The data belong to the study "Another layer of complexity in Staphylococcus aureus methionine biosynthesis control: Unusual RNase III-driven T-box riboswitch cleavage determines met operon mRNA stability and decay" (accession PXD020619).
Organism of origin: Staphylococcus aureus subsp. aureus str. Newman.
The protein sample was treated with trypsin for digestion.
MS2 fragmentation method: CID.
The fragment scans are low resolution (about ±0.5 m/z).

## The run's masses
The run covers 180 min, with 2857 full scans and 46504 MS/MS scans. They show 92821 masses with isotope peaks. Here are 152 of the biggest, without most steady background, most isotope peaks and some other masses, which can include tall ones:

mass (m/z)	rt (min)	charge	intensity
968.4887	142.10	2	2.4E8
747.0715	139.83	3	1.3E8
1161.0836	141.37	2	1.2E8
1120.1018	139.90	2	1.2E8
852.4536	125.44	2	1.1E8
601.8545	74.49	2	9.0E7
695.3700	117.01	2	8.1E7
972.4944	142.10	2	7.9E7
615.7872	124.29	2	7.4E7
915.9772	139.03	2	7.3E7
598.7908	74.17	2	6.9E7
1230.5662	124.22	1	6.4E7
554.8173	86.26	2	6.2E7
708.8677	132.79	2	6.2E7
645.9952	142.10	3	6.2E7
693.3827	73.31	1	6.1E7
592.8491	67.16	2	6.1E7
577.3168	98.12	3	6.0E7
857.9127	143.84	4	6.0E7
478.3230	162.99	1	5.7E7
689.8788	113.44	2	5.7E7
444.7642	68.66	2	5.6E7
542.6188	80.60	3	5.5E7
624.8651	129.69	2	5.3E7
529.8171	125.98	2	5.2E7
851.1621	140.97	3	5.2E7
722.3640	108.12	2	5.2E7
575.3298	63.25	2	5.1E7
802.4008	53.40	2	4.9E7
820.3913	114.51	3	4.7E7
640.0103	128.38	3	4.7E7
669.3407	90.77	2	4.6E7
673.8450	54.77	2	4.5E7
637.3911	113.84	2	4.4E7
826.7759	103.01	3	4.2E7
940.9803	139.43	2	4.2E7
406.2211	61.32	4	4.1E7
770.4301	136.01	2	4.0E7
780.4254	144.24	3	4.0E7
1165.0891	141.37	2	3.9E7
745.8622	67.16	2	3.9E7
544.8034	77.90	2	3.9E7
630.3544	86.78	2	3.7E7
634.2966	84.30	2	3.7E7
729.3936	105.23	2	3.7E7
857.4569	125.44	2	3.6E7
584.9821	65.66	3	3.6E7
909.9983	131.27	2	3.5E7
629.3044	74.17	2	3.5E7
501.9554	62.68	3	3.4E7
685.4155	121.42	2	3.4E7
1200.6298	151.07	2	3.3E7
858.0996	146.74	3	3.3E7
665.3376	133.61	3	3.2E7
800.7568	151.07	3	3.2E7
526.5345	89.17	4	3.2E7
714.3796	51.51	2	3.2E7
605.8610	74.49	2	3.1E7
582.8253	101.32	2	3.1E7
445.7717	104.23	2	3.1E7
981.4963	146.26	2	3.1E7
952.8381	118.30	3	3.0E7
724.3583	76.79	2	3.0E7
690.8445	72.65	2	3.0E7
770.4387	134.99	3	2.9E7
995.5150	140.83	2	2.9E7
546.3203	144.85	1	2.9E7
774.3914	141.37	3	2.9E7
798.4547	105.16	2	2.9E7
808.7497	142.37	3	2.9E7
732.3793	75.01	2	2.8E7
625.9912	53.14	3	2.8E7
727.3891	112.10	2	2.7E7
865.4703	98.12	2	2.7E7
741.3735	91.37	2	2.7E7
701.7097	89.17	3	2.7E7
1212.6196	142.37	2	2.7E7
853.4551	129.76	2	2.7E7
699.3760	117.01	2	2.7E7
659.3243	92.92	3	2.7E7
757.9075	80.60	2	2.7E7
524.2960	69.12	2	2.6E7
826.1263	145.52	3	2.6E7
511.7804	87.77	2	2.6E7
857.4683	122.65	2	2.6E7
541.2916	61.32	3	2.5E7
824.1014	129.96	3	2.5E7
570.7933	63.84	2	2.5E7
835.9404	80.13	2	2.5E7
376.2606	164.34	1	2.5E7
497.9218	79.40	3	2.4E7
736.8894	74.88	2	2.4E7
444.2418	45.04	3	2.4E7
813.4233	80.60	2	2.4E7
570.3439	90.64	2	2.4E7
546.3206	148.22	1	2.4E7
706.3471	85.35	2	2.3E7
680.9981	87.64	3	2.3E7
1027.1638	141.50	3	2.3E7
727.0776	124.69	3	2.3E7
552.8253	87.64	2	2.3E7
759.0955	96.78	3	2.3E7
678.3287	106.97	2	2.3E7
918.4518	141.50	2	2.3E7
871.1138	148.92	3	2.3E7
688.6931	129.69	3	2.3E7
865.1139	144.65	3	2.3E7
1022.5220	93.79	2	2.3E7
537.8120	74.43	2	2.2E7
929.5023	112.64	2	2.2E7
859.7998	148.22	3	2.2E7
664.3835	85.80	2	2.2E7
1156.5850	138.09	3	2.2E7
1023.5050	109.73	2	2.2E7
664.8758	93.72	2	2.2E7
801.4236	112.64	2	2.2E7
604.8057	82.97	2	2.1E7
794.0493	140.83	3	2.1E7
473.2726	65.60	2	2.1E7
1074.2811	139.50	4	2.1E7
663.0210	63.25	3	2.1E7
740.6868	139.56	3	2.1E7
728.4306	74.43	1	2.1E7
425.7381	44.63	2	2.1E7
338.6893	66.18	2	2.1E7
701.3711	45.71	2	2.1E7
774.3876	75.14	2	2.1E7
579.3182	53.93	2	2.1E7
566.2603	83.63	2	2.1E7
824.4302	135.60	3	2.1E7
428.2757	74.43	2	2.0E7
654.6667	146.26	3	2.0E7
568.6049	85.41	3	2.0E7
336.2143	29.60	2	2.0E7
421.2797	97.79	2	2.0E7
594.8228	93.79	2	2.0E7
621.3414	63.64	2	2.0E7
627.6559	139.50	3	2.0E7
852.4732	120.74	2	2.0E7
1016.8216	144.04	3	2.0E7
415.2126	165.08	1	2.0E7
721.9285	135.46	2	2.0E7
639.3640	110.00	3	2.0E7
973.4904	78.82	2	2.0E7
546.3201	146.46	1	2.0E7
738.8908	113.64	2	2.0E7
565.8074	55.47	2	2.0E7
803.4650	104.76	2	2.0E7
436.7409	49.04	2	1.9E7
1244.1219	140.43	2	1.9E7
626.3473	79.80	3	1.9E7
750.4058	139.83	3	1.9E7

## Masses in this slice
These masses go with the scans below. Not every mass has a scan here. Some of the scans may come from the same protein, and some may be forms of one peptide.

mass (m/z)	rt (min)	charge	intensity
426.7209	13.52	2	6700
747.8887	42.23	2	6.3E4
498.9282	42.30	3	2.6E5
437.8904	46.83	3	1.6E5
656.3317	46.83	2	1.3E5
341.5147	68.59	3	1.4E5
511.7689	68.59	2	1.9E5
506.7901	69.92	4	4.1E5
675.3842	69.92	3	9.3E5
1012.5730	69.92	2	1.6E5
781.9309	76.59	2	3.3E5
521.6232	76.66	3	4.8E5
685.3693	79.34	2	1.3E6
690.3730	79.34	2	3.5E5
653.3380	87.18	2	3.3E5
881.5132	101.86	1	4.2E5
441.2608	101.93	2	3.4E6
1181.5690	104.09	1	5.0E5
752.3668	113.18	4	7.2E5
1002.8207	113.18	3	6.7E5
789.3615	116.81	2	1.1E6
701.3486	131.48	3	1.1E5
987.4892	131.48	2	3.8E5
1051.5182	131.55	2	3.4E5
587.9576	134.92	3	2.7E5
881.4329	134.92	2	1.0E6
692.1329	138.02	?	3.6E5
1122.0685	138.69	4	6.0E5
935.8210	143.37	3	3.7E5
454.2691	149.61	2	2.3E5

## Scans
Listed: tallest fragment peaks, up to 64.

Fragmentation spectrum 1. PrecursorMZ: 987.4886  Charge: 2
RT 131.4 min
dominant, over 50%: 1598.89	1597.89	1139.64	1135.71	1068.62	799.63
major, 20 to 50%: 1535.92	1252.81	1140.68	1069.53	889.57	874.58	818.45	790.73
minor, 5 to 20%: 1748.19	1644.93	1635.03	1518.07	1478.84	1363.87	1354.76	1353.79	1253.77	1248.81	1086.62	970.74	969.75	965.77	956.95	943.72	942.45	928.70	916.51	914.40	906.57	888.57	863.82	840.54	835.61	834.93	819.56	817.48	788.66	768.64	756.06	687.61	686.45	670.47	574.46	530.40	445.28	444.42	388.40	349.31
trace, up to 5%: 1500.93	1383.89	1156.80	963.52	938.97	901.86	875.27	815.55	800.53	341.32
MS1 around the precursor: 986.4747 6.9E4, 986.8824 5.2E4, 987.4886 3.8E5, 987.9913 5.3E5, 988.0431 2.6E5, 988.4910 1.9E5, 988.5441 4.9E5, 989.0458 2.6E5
ID: FTGAPFTLASYMIEGGPSK (0.99)
Fragment matches: a4 at 349.31 | y4 at 388.40 | y5 at 445.28 | y6 at 574.46 | y7-NH3 at 670.47 | y7 at 687.61 | y15-H2O²⁺ at 790.73 | y15²⁺ at 799.63 | b8-H2O at 817.48 | y8 at 818.45 | y8 13C at 819.56 | y16²⁺ at 834.93 | b8 at 835.61 | y17²⁺ at 863.82 | b9-H2O at 888.57 | b9 at 906.57 | y9-H2O at 963.52 | y10 at 1068.62 | y10 13C at 1069.53 | y11 at 1139.64 | y11 13C at 1140.68 | b11 at 1156.80 | y12 at 1252.81 | y12 13C at 1253.77 | y13 at 1353.79 | y13 13C at 1354.76 | y14 at 1500.93 | y15 at 1597.89 | y15 13C at 1598.89

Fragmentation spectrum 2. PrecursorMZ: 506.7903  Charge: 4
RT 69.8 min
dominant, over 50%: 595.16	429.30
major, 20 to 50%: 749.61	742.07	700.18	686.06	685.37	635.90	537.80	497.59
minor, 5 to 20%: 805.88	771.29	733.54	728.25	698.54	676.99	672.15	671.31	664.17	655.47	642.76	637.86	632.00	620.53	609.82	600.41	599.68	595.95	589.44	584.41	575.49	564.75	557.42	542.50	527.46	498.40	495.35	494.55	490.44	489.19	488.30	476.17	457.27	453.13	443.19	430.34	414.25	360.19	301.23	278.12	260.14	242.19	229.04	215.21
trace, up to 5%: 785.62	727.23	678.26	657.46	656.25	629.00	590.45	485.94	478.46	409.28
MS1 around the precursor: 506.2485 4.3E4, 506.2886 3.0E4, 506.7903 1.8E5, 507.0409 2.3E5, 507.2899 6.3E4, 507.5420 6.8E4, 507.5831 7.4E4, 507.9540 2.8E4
ID: KLQLEDVSENKNVIIPGK (0.99)
Fragment matches: b2 at 242.19 | y3 at 301.23 | y4 at 414.25 | b11³⁺ at 429.30 | b8²⁺ at 457.27 | y5 at 527.46 | y16³⁺ at 595.16 | b12²⁺ at 700.18 | b13²⁺ at 749.61 | y14²⁺ at 771.29

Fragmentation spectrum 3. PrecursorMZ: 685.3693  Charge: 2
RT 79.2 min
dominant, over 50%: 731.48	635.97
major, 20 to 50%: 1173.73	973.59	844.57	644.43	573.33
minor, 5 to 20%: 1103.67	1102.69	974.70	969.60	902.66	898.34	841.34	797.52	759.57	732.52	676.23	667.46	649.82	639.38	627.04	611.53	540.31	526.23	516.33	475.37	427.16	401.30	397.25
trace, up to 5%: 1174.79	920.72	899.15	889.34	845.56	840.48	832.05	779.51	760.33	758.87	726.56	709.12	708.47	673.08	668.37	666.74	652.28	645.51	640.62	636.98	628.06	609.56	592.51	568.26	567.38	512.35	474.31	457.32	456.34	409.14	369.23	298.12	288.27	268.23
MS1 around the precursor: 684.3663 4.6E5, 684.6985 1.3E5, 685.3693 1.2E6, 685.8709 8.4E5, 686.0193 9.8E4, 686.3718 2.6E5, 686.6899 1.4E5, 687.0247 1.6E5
ID: VPAEEISAGDIIR (0.99)
Fragment matches: b3 at 268.23 | y2 at 288.27 | a4 at 369.23 | b4 at 397.25 | y3 at 401.30 | y4 at 516.33 | b5 at 526.23 | y5 at 573.33 | y12-H2O²⁺ at 627.04 | y12²⁺ at 635.97 | b6 at 639.38 | y6 at 644.43 | y6 13C at 645.51 | p-H2O²⁺ at 676.23 | b7-H2O at 708.47 | b7 at 726.56 | y7 at 731.48 | y7 13C at 732.52 | b8-H2O at 779.51 | b8 at 797.52 | y8 at 844.57 | y8 13C at 845.56 | b10 at 969.60 | y9 at 973.59 | y9 13C at 974.70 | y10 at 1102.69 | y10 13C at 1103.67 | y11 at 1173.73 | y11 13C at 1174.79

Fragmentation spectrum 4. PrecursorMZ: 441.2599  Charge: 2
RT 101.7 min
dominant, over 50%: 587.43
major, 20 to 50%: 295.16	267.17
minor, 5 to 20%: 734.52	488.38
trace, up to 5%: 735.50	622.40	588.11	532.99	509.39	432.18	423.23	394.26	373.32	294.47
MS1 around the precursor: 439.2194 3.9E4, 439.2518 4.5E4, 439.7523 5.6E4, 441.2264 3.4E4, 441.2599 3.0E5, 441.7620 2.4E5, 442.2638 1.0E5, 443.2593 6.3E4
ID: FFVDIIK (0.99)
Fragment matches: a2 at 267.17 | b2 at 295.16 | y3 at 373.32 | b3 at 394.26 | y4 at 488.38 | b4 at 509.39 | y5 at 587.43 | b5 at 622.40 | y6 at 734.52

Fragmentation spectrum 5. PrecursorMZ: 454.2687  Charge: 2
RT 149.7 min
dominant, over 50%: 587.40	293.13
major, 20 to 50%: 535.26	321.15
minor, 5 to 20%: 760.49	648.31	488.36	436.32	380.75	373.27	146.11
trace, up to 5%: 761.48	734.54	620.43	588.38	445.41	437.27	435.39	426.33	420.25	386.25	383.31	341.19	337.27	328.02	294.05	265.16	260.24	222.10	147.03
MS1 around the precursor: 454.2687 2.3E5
Against scan 4, the neutral mass is about 26.02 Da heavier. The peaks in common include scan 4's y3, y4 and y5. Shifted by that mass: scan 4's b2 to 321.15, b3 to 420.25, b4 to 535.26, b5 to 648.31.
ID: [+26.0157]-FFVDIIK (0.65) / something unlisted (0.35)
Fragment matches: a1 at 146.11 | y2 at 260.24 | a2 at 293.13 | b2 at 321.15 | y3 at 373.27 | b3 at 420.25 | y4 at 488.36 | b4 at 535.26 | y5 at 587.40 | y5 13C at 588.38 | a5 at 620.43 | b5 at 648.31

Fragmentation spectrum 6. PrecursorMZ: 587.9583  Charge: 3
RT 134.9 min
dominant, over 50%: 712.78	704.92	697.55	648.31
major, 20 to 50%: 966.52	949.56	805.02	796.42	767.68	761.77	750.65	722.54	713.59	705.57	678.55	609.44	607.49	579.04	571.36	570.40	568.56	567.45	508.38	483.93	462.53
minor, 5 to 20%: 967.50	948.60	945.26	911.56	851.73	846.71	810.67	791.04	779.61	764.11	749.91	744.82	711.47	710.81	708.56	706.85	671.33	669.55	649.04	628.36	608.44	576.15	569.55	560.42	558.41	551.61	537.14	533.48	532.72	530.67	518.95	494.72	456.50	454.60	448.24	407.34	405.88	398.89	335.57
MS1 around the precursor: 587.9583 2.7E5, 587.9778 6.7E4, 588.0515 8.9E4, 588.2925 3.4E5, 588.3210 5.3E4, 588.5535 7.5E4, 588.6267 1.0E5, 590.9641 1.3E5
ID: DLINQLVDEDVTEMK (0.99)
Fragment matches: b7²⁺ at 398.89 | y3 at 407.34 | b8²⁺ or b4 at 456.50 | y8²⁺ at 483.93 | y4 at 508.38 | y9²⁺ at 533.48 | b5-NH3 at 567.45 | y5 at 607.49 | y5 13C at 608.44 | a6 or b12-H2O²⁺ at 669.55 | b12²⁺ at 678.55 | b6 at 697.55 | y6 at 722.54 | y13²⁺ at 767.68 | b8 at 911.56 | y8 at 966.52 | y8 13C at 967.50

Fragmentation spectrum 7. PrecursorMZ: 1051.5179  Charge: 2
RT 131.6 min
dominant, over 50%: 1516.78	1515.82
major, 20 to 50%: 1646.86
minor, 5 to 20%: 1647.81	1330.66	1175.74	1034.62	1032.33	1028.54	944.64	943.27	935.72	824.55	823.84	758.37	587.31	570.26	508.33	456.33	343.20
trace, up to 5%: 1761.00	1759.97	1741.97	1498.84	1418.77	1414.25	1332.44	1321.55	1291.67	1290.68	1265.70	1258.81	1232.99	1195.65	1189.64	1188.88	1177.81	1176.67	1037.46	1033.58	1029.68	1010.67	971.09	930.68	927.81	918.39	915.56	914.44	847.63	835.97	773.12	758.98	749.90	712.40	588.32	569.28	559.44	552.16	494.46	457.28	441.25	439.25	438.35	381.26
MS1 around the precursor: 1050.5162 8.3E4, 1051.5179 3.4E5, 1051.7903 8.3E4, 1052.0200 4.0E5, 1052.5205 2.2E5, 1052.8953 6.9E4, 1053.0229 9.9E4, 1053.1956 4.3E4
ID: TLQIMPQDFNSDGFFITK (0.99)
Fragment matches: b3 at 343.20 | b4-H2O at 438.35 | b4 at 456.33 | b4 13C at 457.28 | y4 at 508.33 | a5 at 559.44 | b5-H2O at 569.28 | b5-NH3 at 570.26 | b5 at 587.31 | y6 at 712.40 | y13²⁺ at 758.37 | y8 at 914.44 | y8 13C at 915.56 | y16²⁺ at 944.64 | y9 at 1028.54 | y9 13C at 1029.68 | y10 at 1175.74 | y10 13C at 1176.67 | y11 at 1290.68 | y12 at 1418.77 | y13 at 1515.82 | y13 13C at 1516.78 | y14 at 1646.86 | y14 13C at 1647.81 | y15 at 1759.97

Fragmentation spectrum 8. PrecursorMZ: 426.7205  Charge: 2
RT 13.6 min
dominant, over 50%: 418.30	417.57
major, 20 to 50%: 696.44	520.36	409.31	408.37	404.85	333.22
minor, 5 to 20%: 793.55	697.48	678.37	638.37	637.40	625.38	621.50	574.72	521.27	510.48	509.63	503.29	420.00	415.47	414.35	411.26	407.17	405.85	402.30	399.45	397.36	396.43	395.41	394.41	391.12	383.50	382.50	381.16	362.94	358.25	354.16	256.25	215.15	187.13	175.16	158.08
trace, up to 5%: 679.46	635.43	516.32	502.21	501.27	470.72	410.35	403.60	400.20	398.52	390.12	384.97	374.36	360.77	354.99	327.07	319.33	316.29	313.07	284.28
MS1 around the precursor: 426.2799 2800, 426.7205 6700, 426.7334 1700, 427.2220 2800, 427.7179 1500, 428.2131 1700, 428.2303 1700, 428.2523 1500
ID: RAYETGR (0.99)
Fragment matches: y1 at 175.16 | y2-NH3 at 215.15 | y3-NH3 at 316.29 | y3 at 333.22 | p-H2O²⁺ at 417.57 | b4-NH3 at 503.29 | b4 at 520.36 | b4 13C at 521.27 | b5 at 621.50 | y5 at 625.38 | b6 at 678.37 | y6 at 696.44 | y6 13C at 697.48

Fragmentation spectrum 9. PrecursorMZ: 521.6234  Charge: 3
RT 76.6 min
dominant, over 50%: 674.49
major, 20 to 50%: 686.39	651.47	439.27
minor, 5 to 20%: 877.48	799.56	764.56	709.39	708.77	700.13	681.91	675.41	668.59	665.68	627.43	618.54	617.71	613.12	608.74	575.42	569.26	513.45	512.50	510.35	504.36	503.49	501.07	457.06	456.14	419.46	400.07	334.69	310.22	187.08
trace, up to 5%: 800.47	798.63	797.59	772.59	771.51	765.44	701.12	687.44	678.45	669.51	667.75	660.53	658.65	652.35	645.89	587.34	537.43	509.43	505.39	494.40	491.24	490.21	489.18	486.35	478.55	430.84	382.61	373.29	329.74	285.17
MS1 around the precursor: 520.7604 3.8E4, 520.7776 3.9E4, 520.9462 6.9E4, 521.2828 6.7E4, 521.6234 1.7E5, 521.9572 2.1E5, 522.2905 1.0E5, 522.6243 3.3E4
ID: KDANASVILNNLYK (0.99)
Fragment matches: y2 at 310.22 | b7-H2O²⁺ at 334.69 | y7²⁺ at 439.27 | b9²⁺ at 457.06 | y4 at 537.43 | b6 at 587.34 | b12-H2O²⁺ at 618.54 | b12²⁺ at 627.43 | y5 at 651.47 | y5 13C at 652.35 | y12²⁺ at 660.53 | b7 at 686.39 | b7 13C at 687.44 | b13-H2O²⁺ at 700.13 | y6 at 764.56 | y6 13C at 765.44 | b8 at 799.56 | b8 13C at 800.47

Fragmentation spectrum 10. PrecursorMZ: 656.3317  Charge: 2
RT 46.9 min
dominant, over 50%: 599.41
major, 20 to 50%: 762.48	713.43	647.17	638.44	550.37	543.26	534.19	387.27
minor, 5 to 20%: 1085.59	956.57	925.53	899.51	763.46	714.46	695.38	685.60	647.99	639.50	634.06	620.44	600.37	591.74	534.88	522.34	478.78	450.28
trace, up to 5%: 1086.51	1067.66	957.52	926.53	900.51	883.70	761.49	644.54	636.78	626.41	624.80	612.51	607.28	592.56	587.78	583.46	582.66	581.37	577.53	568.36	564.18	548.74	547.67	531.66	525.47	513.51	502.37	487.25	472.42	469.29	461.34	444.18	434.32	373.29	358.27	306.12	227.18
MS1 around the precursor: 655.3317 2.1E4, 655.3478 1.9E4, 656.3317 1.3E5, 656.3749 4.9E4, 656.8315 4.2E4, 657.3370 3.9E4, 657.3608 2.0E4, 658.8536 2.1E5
ID: LLEGHYPDTTR[+10.0083] (0.99)
Fragment matches: b2 at 227.18 | y3 at 387.27 | y7²⁺ at 450.28 | y8²⁺ at 478.78 | y4 at 502.37 | a5 at 522.34 | y9²⁺ at 543.26 | b5 at 550.37 | y5-H2O at 581.37 | y5 at 599.41 | y5 13C at 600.37 | p-H2O²⁺ at 647.17 | b6-H2O at 695.38 | b6 at 713.43 | b6 13C at 714.46 | y6 at 762.48 | y6 13C at 763.46 | y7 at 899.51 | y7 13C at 900.51 | b8 at 925.53 | b8 13C at 926.53 | y8 at 956.57 | y8 13C at 957.52 | y9 at 1085.59 | y9 13C at 1086.51

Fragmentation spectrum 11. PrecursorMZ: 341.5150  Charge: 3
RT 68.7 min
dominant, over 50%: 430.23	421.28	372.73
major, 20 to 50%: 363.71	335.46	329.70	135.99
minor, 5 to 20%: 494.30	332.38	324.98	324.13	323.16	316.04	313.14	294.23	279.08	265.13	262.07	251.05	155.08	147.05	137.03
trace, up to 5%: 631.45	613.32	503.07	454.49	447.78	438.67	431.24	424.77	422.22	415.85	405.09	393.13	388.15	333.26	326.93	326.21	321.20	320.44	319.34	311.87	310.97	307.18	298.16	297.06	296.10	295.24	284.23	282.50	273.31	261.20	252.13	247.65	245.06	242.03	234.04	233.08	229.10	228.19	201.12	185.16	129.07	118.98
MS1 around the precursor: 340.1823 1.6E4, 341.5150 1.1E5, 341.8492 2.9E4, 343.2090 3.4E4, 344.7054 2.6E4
ID: YDIHTVFK (0.99)
Fragment matches: immonium Y at 135.99 | y1 at 147.05 | a2 at 251.05 | b4²⁺ at 265.13 | b2 at 279.08 | y2 at 294.23 | p-H2O³⁺ at 335.46 | y6-H2O²⁺ at 363.71 | y6²⁺ at 372.73 | y3 at 393.13 | y7-H2O²⁺ at 421.28 | y7²⁺ at 430.23 | b7²⁺ at 438.67 | y4 at 494.30

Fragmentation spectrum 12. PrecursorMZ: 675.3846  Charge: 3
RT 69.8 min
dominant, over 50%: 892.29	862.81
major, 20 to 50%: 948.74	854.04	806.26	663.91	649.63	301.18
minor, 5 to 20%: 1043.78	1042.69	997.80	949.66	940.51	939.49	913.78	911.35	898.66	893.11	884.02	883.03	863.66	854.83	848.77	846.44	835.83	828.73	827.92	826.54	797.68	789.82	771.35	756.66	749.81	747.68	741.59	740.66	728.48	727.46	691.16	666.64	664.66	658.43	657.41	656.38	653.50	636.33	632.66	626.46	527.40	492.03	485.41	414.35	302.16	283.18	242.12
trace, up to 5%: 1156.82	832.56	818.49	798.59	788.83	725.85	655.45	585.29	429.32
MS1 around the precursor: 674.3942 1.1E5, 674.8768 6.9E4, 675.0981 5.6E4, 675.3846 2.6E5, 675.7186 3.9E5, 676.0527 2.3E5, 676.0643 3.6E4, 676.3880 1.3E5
Same neutral mass as scan 2, at another charge and at about the same time. Shared peaks include scan 2's b13²⁺, y3, y4, y5 and y14²⁺.
ID: KLQLEDVSENKNVIIPGK (0.99)
Fragment matches: y3-H2O at 283.18 | y3 at 301.18 | y4 at 414.35 | y9²⁺ at 492.03 | y5 at 527.40 | y6 at 626.46 | y12²⁺ at 649.63 | b12-H2O²⁺ at 691.16 | b6 at 727.46 | b6 13C at 728.48 | y7 or b13-H2O²⁺ at 740.66 | b13²⁺ at 749.81 | y14²⁺ at 771.35 | b14²⁺ at 806.26 | b7 at 826.54 | y15²⁺ at 827.92 | b15²⁺ at 862.81 | y16²⁺ at 892.29 | b16²⁺ at 911.35 | y17²⁺ at 948.74 | b9 at 1042.69 | b9 13C at 1043.78 | b10 at 1156.82

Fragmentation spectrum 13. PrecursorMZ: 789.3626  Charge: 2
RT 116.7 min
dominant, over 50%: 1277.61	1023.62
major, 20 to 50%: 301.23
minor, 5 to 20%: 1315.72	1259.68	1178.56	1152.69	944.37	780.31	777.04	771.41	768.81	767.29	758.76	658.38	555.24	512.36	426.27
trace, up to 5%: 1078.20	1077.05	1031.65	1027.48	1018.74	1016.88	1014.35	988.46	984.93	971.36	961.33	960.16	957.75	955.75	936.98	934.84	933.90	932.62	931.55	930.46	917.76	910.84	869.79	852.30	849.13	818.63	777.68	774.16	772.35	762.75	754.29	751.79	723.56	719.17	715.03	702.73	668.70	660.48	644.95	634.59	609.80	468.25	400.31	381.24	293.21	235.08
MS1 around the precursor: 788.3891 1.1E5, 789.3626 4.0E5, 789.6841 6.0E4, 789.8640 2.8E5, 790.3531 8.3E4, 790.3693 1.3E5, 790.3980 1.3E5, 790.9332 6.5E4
ID: DFYEPYESFVPGK (0.99)
Fragment matches: y3 at 301.23 | y4 at 400.31 | b3 at 426.27 | y9²⁺ at 512.36 | b4 at 555.24 | y11²⁺ at 658.38 | p-H2O²⁺ at 780.31 | b7 at 944.37 | y9 at 1023.62 | y10 at 1152.69 | b9 at 1178.56 | b10-H2O at 1259.68 | b10 at 1277.61 | y11 at 1315.72

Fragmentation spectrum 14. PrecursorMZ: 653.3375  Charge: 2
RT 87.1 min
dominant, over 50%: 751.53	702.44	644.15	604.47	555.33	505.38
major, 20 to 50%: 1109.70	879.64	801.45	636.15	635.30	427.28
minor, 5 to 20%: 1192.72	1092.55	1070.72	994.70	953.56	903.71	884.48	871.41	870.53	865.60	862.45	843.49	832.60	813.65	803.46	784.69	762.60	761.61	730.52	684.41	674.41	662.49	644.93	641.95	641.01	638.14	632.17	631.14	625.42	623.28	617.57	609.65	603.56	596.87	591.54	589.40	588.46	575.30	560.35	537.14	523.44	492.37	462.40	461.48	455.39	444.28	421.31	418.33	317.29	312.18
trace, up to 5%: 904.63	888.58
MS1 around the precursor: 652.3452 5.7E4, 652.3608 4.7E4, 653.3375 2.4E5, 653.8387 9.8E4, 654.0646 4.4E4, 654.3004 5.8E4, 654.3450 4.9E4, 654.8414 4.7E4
ID: unknown

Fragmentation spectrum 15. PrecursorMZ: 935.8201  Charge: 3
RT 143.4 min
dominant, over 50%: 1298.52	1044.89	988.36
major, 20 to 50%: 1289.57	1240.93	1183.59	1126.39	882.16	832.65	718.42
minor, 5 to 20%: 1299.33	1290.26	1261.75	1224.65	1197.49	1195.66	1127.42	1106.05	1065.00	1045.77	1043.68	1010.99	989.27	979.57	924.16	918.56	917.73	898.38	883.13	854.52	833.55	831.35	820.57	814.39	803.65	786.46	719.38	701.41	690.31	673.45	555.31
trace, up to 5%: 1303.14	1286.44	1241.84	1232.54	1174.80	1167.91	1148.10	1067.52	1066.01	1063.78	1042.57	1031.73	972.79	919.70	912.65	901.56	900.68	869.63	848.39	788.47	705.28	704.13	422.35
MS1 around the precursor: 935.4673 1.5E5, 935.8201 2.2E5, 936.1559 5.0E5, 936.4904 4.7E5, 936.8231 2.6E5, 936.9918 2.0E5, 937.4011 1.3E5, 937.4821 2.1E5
ID: [+26.0157]-LADDNYLLVVNAANTEKDFNWILK (0.80) / something unlisted (0.20)
Fragment matches: b5 at 555.31 | y5 at 673.45 | b6-NH3 at 701.41 | b6 at 718.42 | b6 13C at 719.38 | b7-NH3 at 814.39 | y6 at 820.57 | b7 at 831.35 | y14²⁺ at 832.65 | y15²⁺ at 882.16 | y7-NH3 at 918.56 | y7-NH3 13C at 919.70 | y17²⁺ at 988.36 | b9 at 1043.68 | y18²⁺ at 1044.89 | y8 at 1063.78 | y19²⁺ at 1126.39 | y20²⁺ at 1183.59 | y21²⁺ at 1240.93 | y22-H2O²⁺ or y22-NH3²⁺ at 1289.57 | y22²⁺ at 1298.52

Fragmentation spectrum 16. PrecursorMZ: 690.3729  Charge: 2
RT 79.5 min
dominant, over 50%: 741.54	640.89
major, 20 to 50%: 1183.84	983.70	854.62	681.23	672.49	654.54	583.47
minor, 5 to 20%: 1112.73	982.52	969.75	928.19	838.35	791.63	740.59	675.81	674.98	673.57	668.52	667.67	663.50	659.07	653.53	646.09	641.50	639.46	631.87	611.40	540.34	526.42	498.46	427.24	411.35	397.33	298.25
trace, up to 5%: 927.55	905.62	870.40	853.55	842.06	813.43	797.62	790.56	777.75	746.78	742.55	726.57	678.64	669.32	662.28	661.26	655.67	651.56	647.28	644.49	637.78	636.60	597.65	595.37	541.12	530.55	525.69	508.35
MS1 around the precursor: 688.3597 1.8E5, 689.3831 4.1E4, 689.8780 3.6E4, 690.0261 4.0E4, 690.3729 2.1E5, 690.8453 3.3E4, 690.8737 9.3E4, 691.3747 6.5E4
Relative to scan 3, this peptide measures about 10.01 Da heavier. Recurring here: that scan's b4, b6, b7 and b8. Moved by the same mass: scan 3's y2 to 298.25, y3 to 411.35, y5 to 583.47, y6 to 654.54, y7 to 741.54.
ID: VPAEEISAGDIIR[+10.0083] (0.99)
Fragment matches: y2 at 298.25 | b4 at 397.33 | y3 at 411.35 | a5 at 498.46 | b5 or y4 at 526.42 | y5 at 583.47 | b6 at 639.46 | y12²⁺ at 640.89 | y6 at 654.54 | y6 13C at 655.67 | p-H2O²⁺ at 681.23 | b7 at 726.57 | y7 at 741.54 | y7 13C at 742.55 | b8 at 797.62 | y8 at 854.62 | y9 at 983.70 | y10 at 1112.73 | y11 at 1183.84

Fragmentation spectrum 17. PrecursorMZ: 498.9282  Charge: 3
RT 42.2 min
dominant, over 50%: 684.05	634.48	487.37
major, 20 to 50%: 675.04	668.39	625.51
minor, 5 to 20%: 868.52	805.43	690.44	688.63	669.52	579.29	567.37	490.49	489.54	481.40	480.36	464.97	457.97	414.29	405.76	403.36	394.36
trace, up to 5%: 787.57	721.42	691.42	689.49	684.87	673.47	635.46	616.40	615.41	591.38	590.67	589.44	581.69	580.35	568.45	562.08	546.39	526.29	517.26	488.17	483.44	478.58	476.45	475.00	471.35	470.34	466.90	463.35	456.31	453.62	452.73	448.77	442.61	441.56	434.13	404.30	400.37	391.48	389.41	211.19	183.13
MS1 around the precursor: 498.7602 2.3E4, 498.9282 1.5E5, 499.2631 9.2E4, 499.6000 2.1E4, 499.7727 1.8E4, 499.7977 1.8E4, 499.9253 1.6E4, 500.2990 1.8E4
ID: KVSEFVHTYTQR (0.99)
Fragment matches: y6²⁺ at 403.36 | b7²⁺ at 414.29 | y4 at 567.37 | y4 13C at 568.45 | b5 at 591.38 | y10-H2O²⁺ at 625.51 | y10²⁺ at 634.48 | y5 at 668.39 | y5 13C at 669.52 | y11-H2O²⁺ at 675.04 | y11²⁺ at 684.05 | b6 at 690.44 | b6 13C at 691.42 | y6 at 805.43

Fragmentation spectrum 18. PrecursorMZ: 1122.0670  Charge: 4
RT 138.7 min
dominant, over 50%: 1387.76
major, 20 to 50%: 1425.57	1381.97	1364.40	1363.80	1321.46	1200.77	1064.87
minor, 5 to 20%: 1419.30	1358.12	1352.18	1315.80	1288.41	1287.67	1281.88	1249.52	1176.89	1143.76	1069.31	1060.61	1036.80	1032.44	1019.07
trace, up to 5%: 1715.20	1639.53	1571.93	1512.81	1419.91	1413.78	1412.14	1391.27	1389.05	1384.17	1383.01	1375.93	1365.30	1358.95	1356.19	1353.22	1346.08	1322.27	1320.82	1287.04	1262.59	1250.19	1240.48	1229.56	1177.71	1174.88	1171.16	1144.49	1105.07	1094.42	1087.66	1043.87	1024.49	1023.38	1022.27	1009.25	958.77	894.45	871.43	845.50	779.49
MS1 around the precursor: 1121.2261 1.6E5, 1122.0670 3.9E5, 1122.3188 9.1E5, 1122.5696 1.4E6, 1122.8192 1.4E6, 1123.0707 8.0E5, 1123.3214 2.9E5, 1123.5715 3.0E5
ID: NVIAQTNFAVSTSETRPVLTGVNWLIQENELIC[+57.0215]TATDSHR (0.90)
Fragment matches: b8-NH3 at 871.43 | y9 at 1060.61 | b22²⁺ at 1143.76 | b23²⁺ at 1200.77 | y36³⁺ at 1363.80

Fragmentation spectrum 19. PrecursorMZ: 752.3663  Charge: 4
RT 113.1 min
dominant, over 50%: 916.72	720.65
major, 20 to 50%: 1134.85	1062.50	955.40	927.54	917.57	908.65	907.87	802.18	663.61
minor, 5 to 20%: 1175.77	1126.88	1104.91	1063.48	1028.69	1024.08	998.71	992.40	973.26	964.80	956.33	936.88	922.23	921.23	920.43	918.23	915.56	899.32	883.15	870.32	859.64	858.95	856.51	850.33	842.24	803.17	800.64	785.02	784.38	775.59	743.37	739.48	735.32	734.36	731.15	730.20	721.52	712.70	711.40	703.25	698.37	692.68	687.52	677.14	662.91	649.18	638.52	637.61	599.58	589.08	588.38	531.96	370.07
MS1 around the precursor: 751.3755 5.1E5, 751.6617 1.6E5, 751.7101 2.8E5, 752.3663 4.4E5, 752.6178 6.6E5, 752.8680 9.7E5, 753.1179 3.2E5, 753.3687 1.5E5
ID: DINKDTIDFIDNYDGNEREPSVLPAR (0.99)
Fragment matches: b9²⁺ at 531.96 | b10²⁺ at 588.38 | y12²⁺ at 662.91 | b6 at 687.52 | y18³⁺ at 698.37 | y13-H2O²⁺ at 711.40 | y13²⁺ at 720.65 | y7 at 739.48 | b13²⁺ at 784.38 | b7 at 800.64 | y14²⁺ at 802.18 | b14²⁺ at 842.24 | y15²⁺ at 858.95 | b15²⁺ at 870.32 | y16-H2O²⁺ or y16-NH3²⁺ at 907.87 | b8 at 915.56 | y16²⁺ at 916.72 | b16²⁺ at 927.54 | y25³⁺ or y17-NH3²⁺ at 964.80 | y17²⁺ at 973.26 | b9 at 1062.50 | b9 13C at 1063.48 | b19²⁺ at 1134.85 | b10 at 1175.77

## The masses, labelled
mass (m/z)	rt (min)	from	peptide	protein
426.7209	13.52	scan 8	RAYETGR	gyrA
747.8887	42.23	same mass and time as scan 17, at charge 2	KVSEFVHTYTQR	hemE
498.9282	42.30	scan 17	KVSEFVHTYTQR	hemE
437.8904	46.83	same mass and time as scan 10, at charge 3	LLEGHYPDTTR[+10.0083]	dnaN
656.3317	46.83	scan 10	LLEGHYPDTTR[+10.0083]	dnaN
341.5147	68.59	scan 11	YDIHTVFK	Uncharacterized protein (A0A0H3K6H8)
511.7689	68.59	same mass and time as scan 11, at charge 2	YDIHTVFK	Uncharacterized protein (A0A0H3K6H8)
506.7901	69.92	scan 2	KLQLEDVSENKNVIIPGK	dnaN
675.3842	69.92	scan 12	KLQLEDVSENKNVIIPGK	dnaN
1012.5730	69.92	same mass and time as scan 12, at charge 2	KLQLEDVSENKNVIIPGK	dnaN
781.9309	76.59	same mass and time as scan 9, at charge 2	KDANASVILNNLYK	gyrA
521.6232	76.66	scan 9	KDANASVILNNLYK	gyrA
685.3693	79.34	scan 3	VPAEEISAGDIIR	Uncharacterized protein (A0A0H3K8V5)
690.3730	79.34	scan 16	VPAEEISAGDIIR[+10.0083]	Uncharacterized protein (A0A0H3K8V5)
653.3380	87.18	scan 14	unknown	-
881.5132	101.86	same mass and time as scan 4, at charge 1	FFVDIIK	dnaN
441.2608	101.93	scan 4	FFVDIIK	dnaN
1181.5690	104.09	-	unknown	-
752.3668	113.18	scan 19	DINKDTIDFIDNYDGNEREPSVLPAR	gyrA
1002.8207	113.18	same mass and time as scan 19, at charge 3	DINKDTIDFIDNYDGNEREPSVLPAR	gyrA
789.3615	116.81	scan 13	DFYEPYESFVPGK	Uncharacterized protein (A0A0H3K6H8)
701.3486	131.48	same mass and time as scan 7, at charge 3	TLQIMPQDFNSDGFFITK	16S rRNA (cytosine(967)-C(5))-methyltransferase (A0A0H3KCD6)
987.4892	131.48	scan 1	FTGAPFTLASYMIEGGPSK	hemE
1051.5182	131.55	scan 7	TLQIMPQDFNSDGFFITK	16S rRNA (cytosine(967)-C(5))-methyltransferase (A0A0H3KCD6)
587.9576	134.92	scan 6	DLINQLVDEDVTEMK	gcvT
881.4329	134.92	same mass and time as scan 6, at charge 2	DLINQLVDEDVTEMK	gcvT
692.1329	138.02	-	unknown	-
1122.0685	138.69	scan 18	NVIAQTNFAVSTSETRPVLTGVNWLIQENELIC[+57.0215]TATDSHR	dnaN
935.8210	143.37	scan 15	[+26.0157]-LADDNYLLVVNAANTEKDFNWILK (uncertain)	gcvT, if the peptide is right
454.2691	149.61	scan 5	[+26.0157]-FFVDIIK (uncertain)	dnaN, if the peptide is right

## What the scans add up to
- Scans 1 and 17: 2 peptides of Uroporphyrinogen decarboxylase (hemE, A6QI15). These scans cover residues 142-160 and 334-345 of its 345 residues.
- Scans 2, 4, 10, 12 and 18: 4 peptides of Beta sliding clamp (dnaN, P0A024). These scans cover residues 82-88, 145-184, 189-206 and 244-254 of its 377 residues. Scan 5 may belong here too.
- Scans 8, 9 and 19: 3 peptides of DNA gyrase subunit A (gyrA, P20831). These scans cover residues 138-163, 232-238 and 310-323 of its 889 residues.
- Scans 11 and 13: 2 peptides of Uncharacterized protein (NWMN_0191, A0A0H3K6H8). These scans cover residues 243-250 and 502-514 of its 562 residues.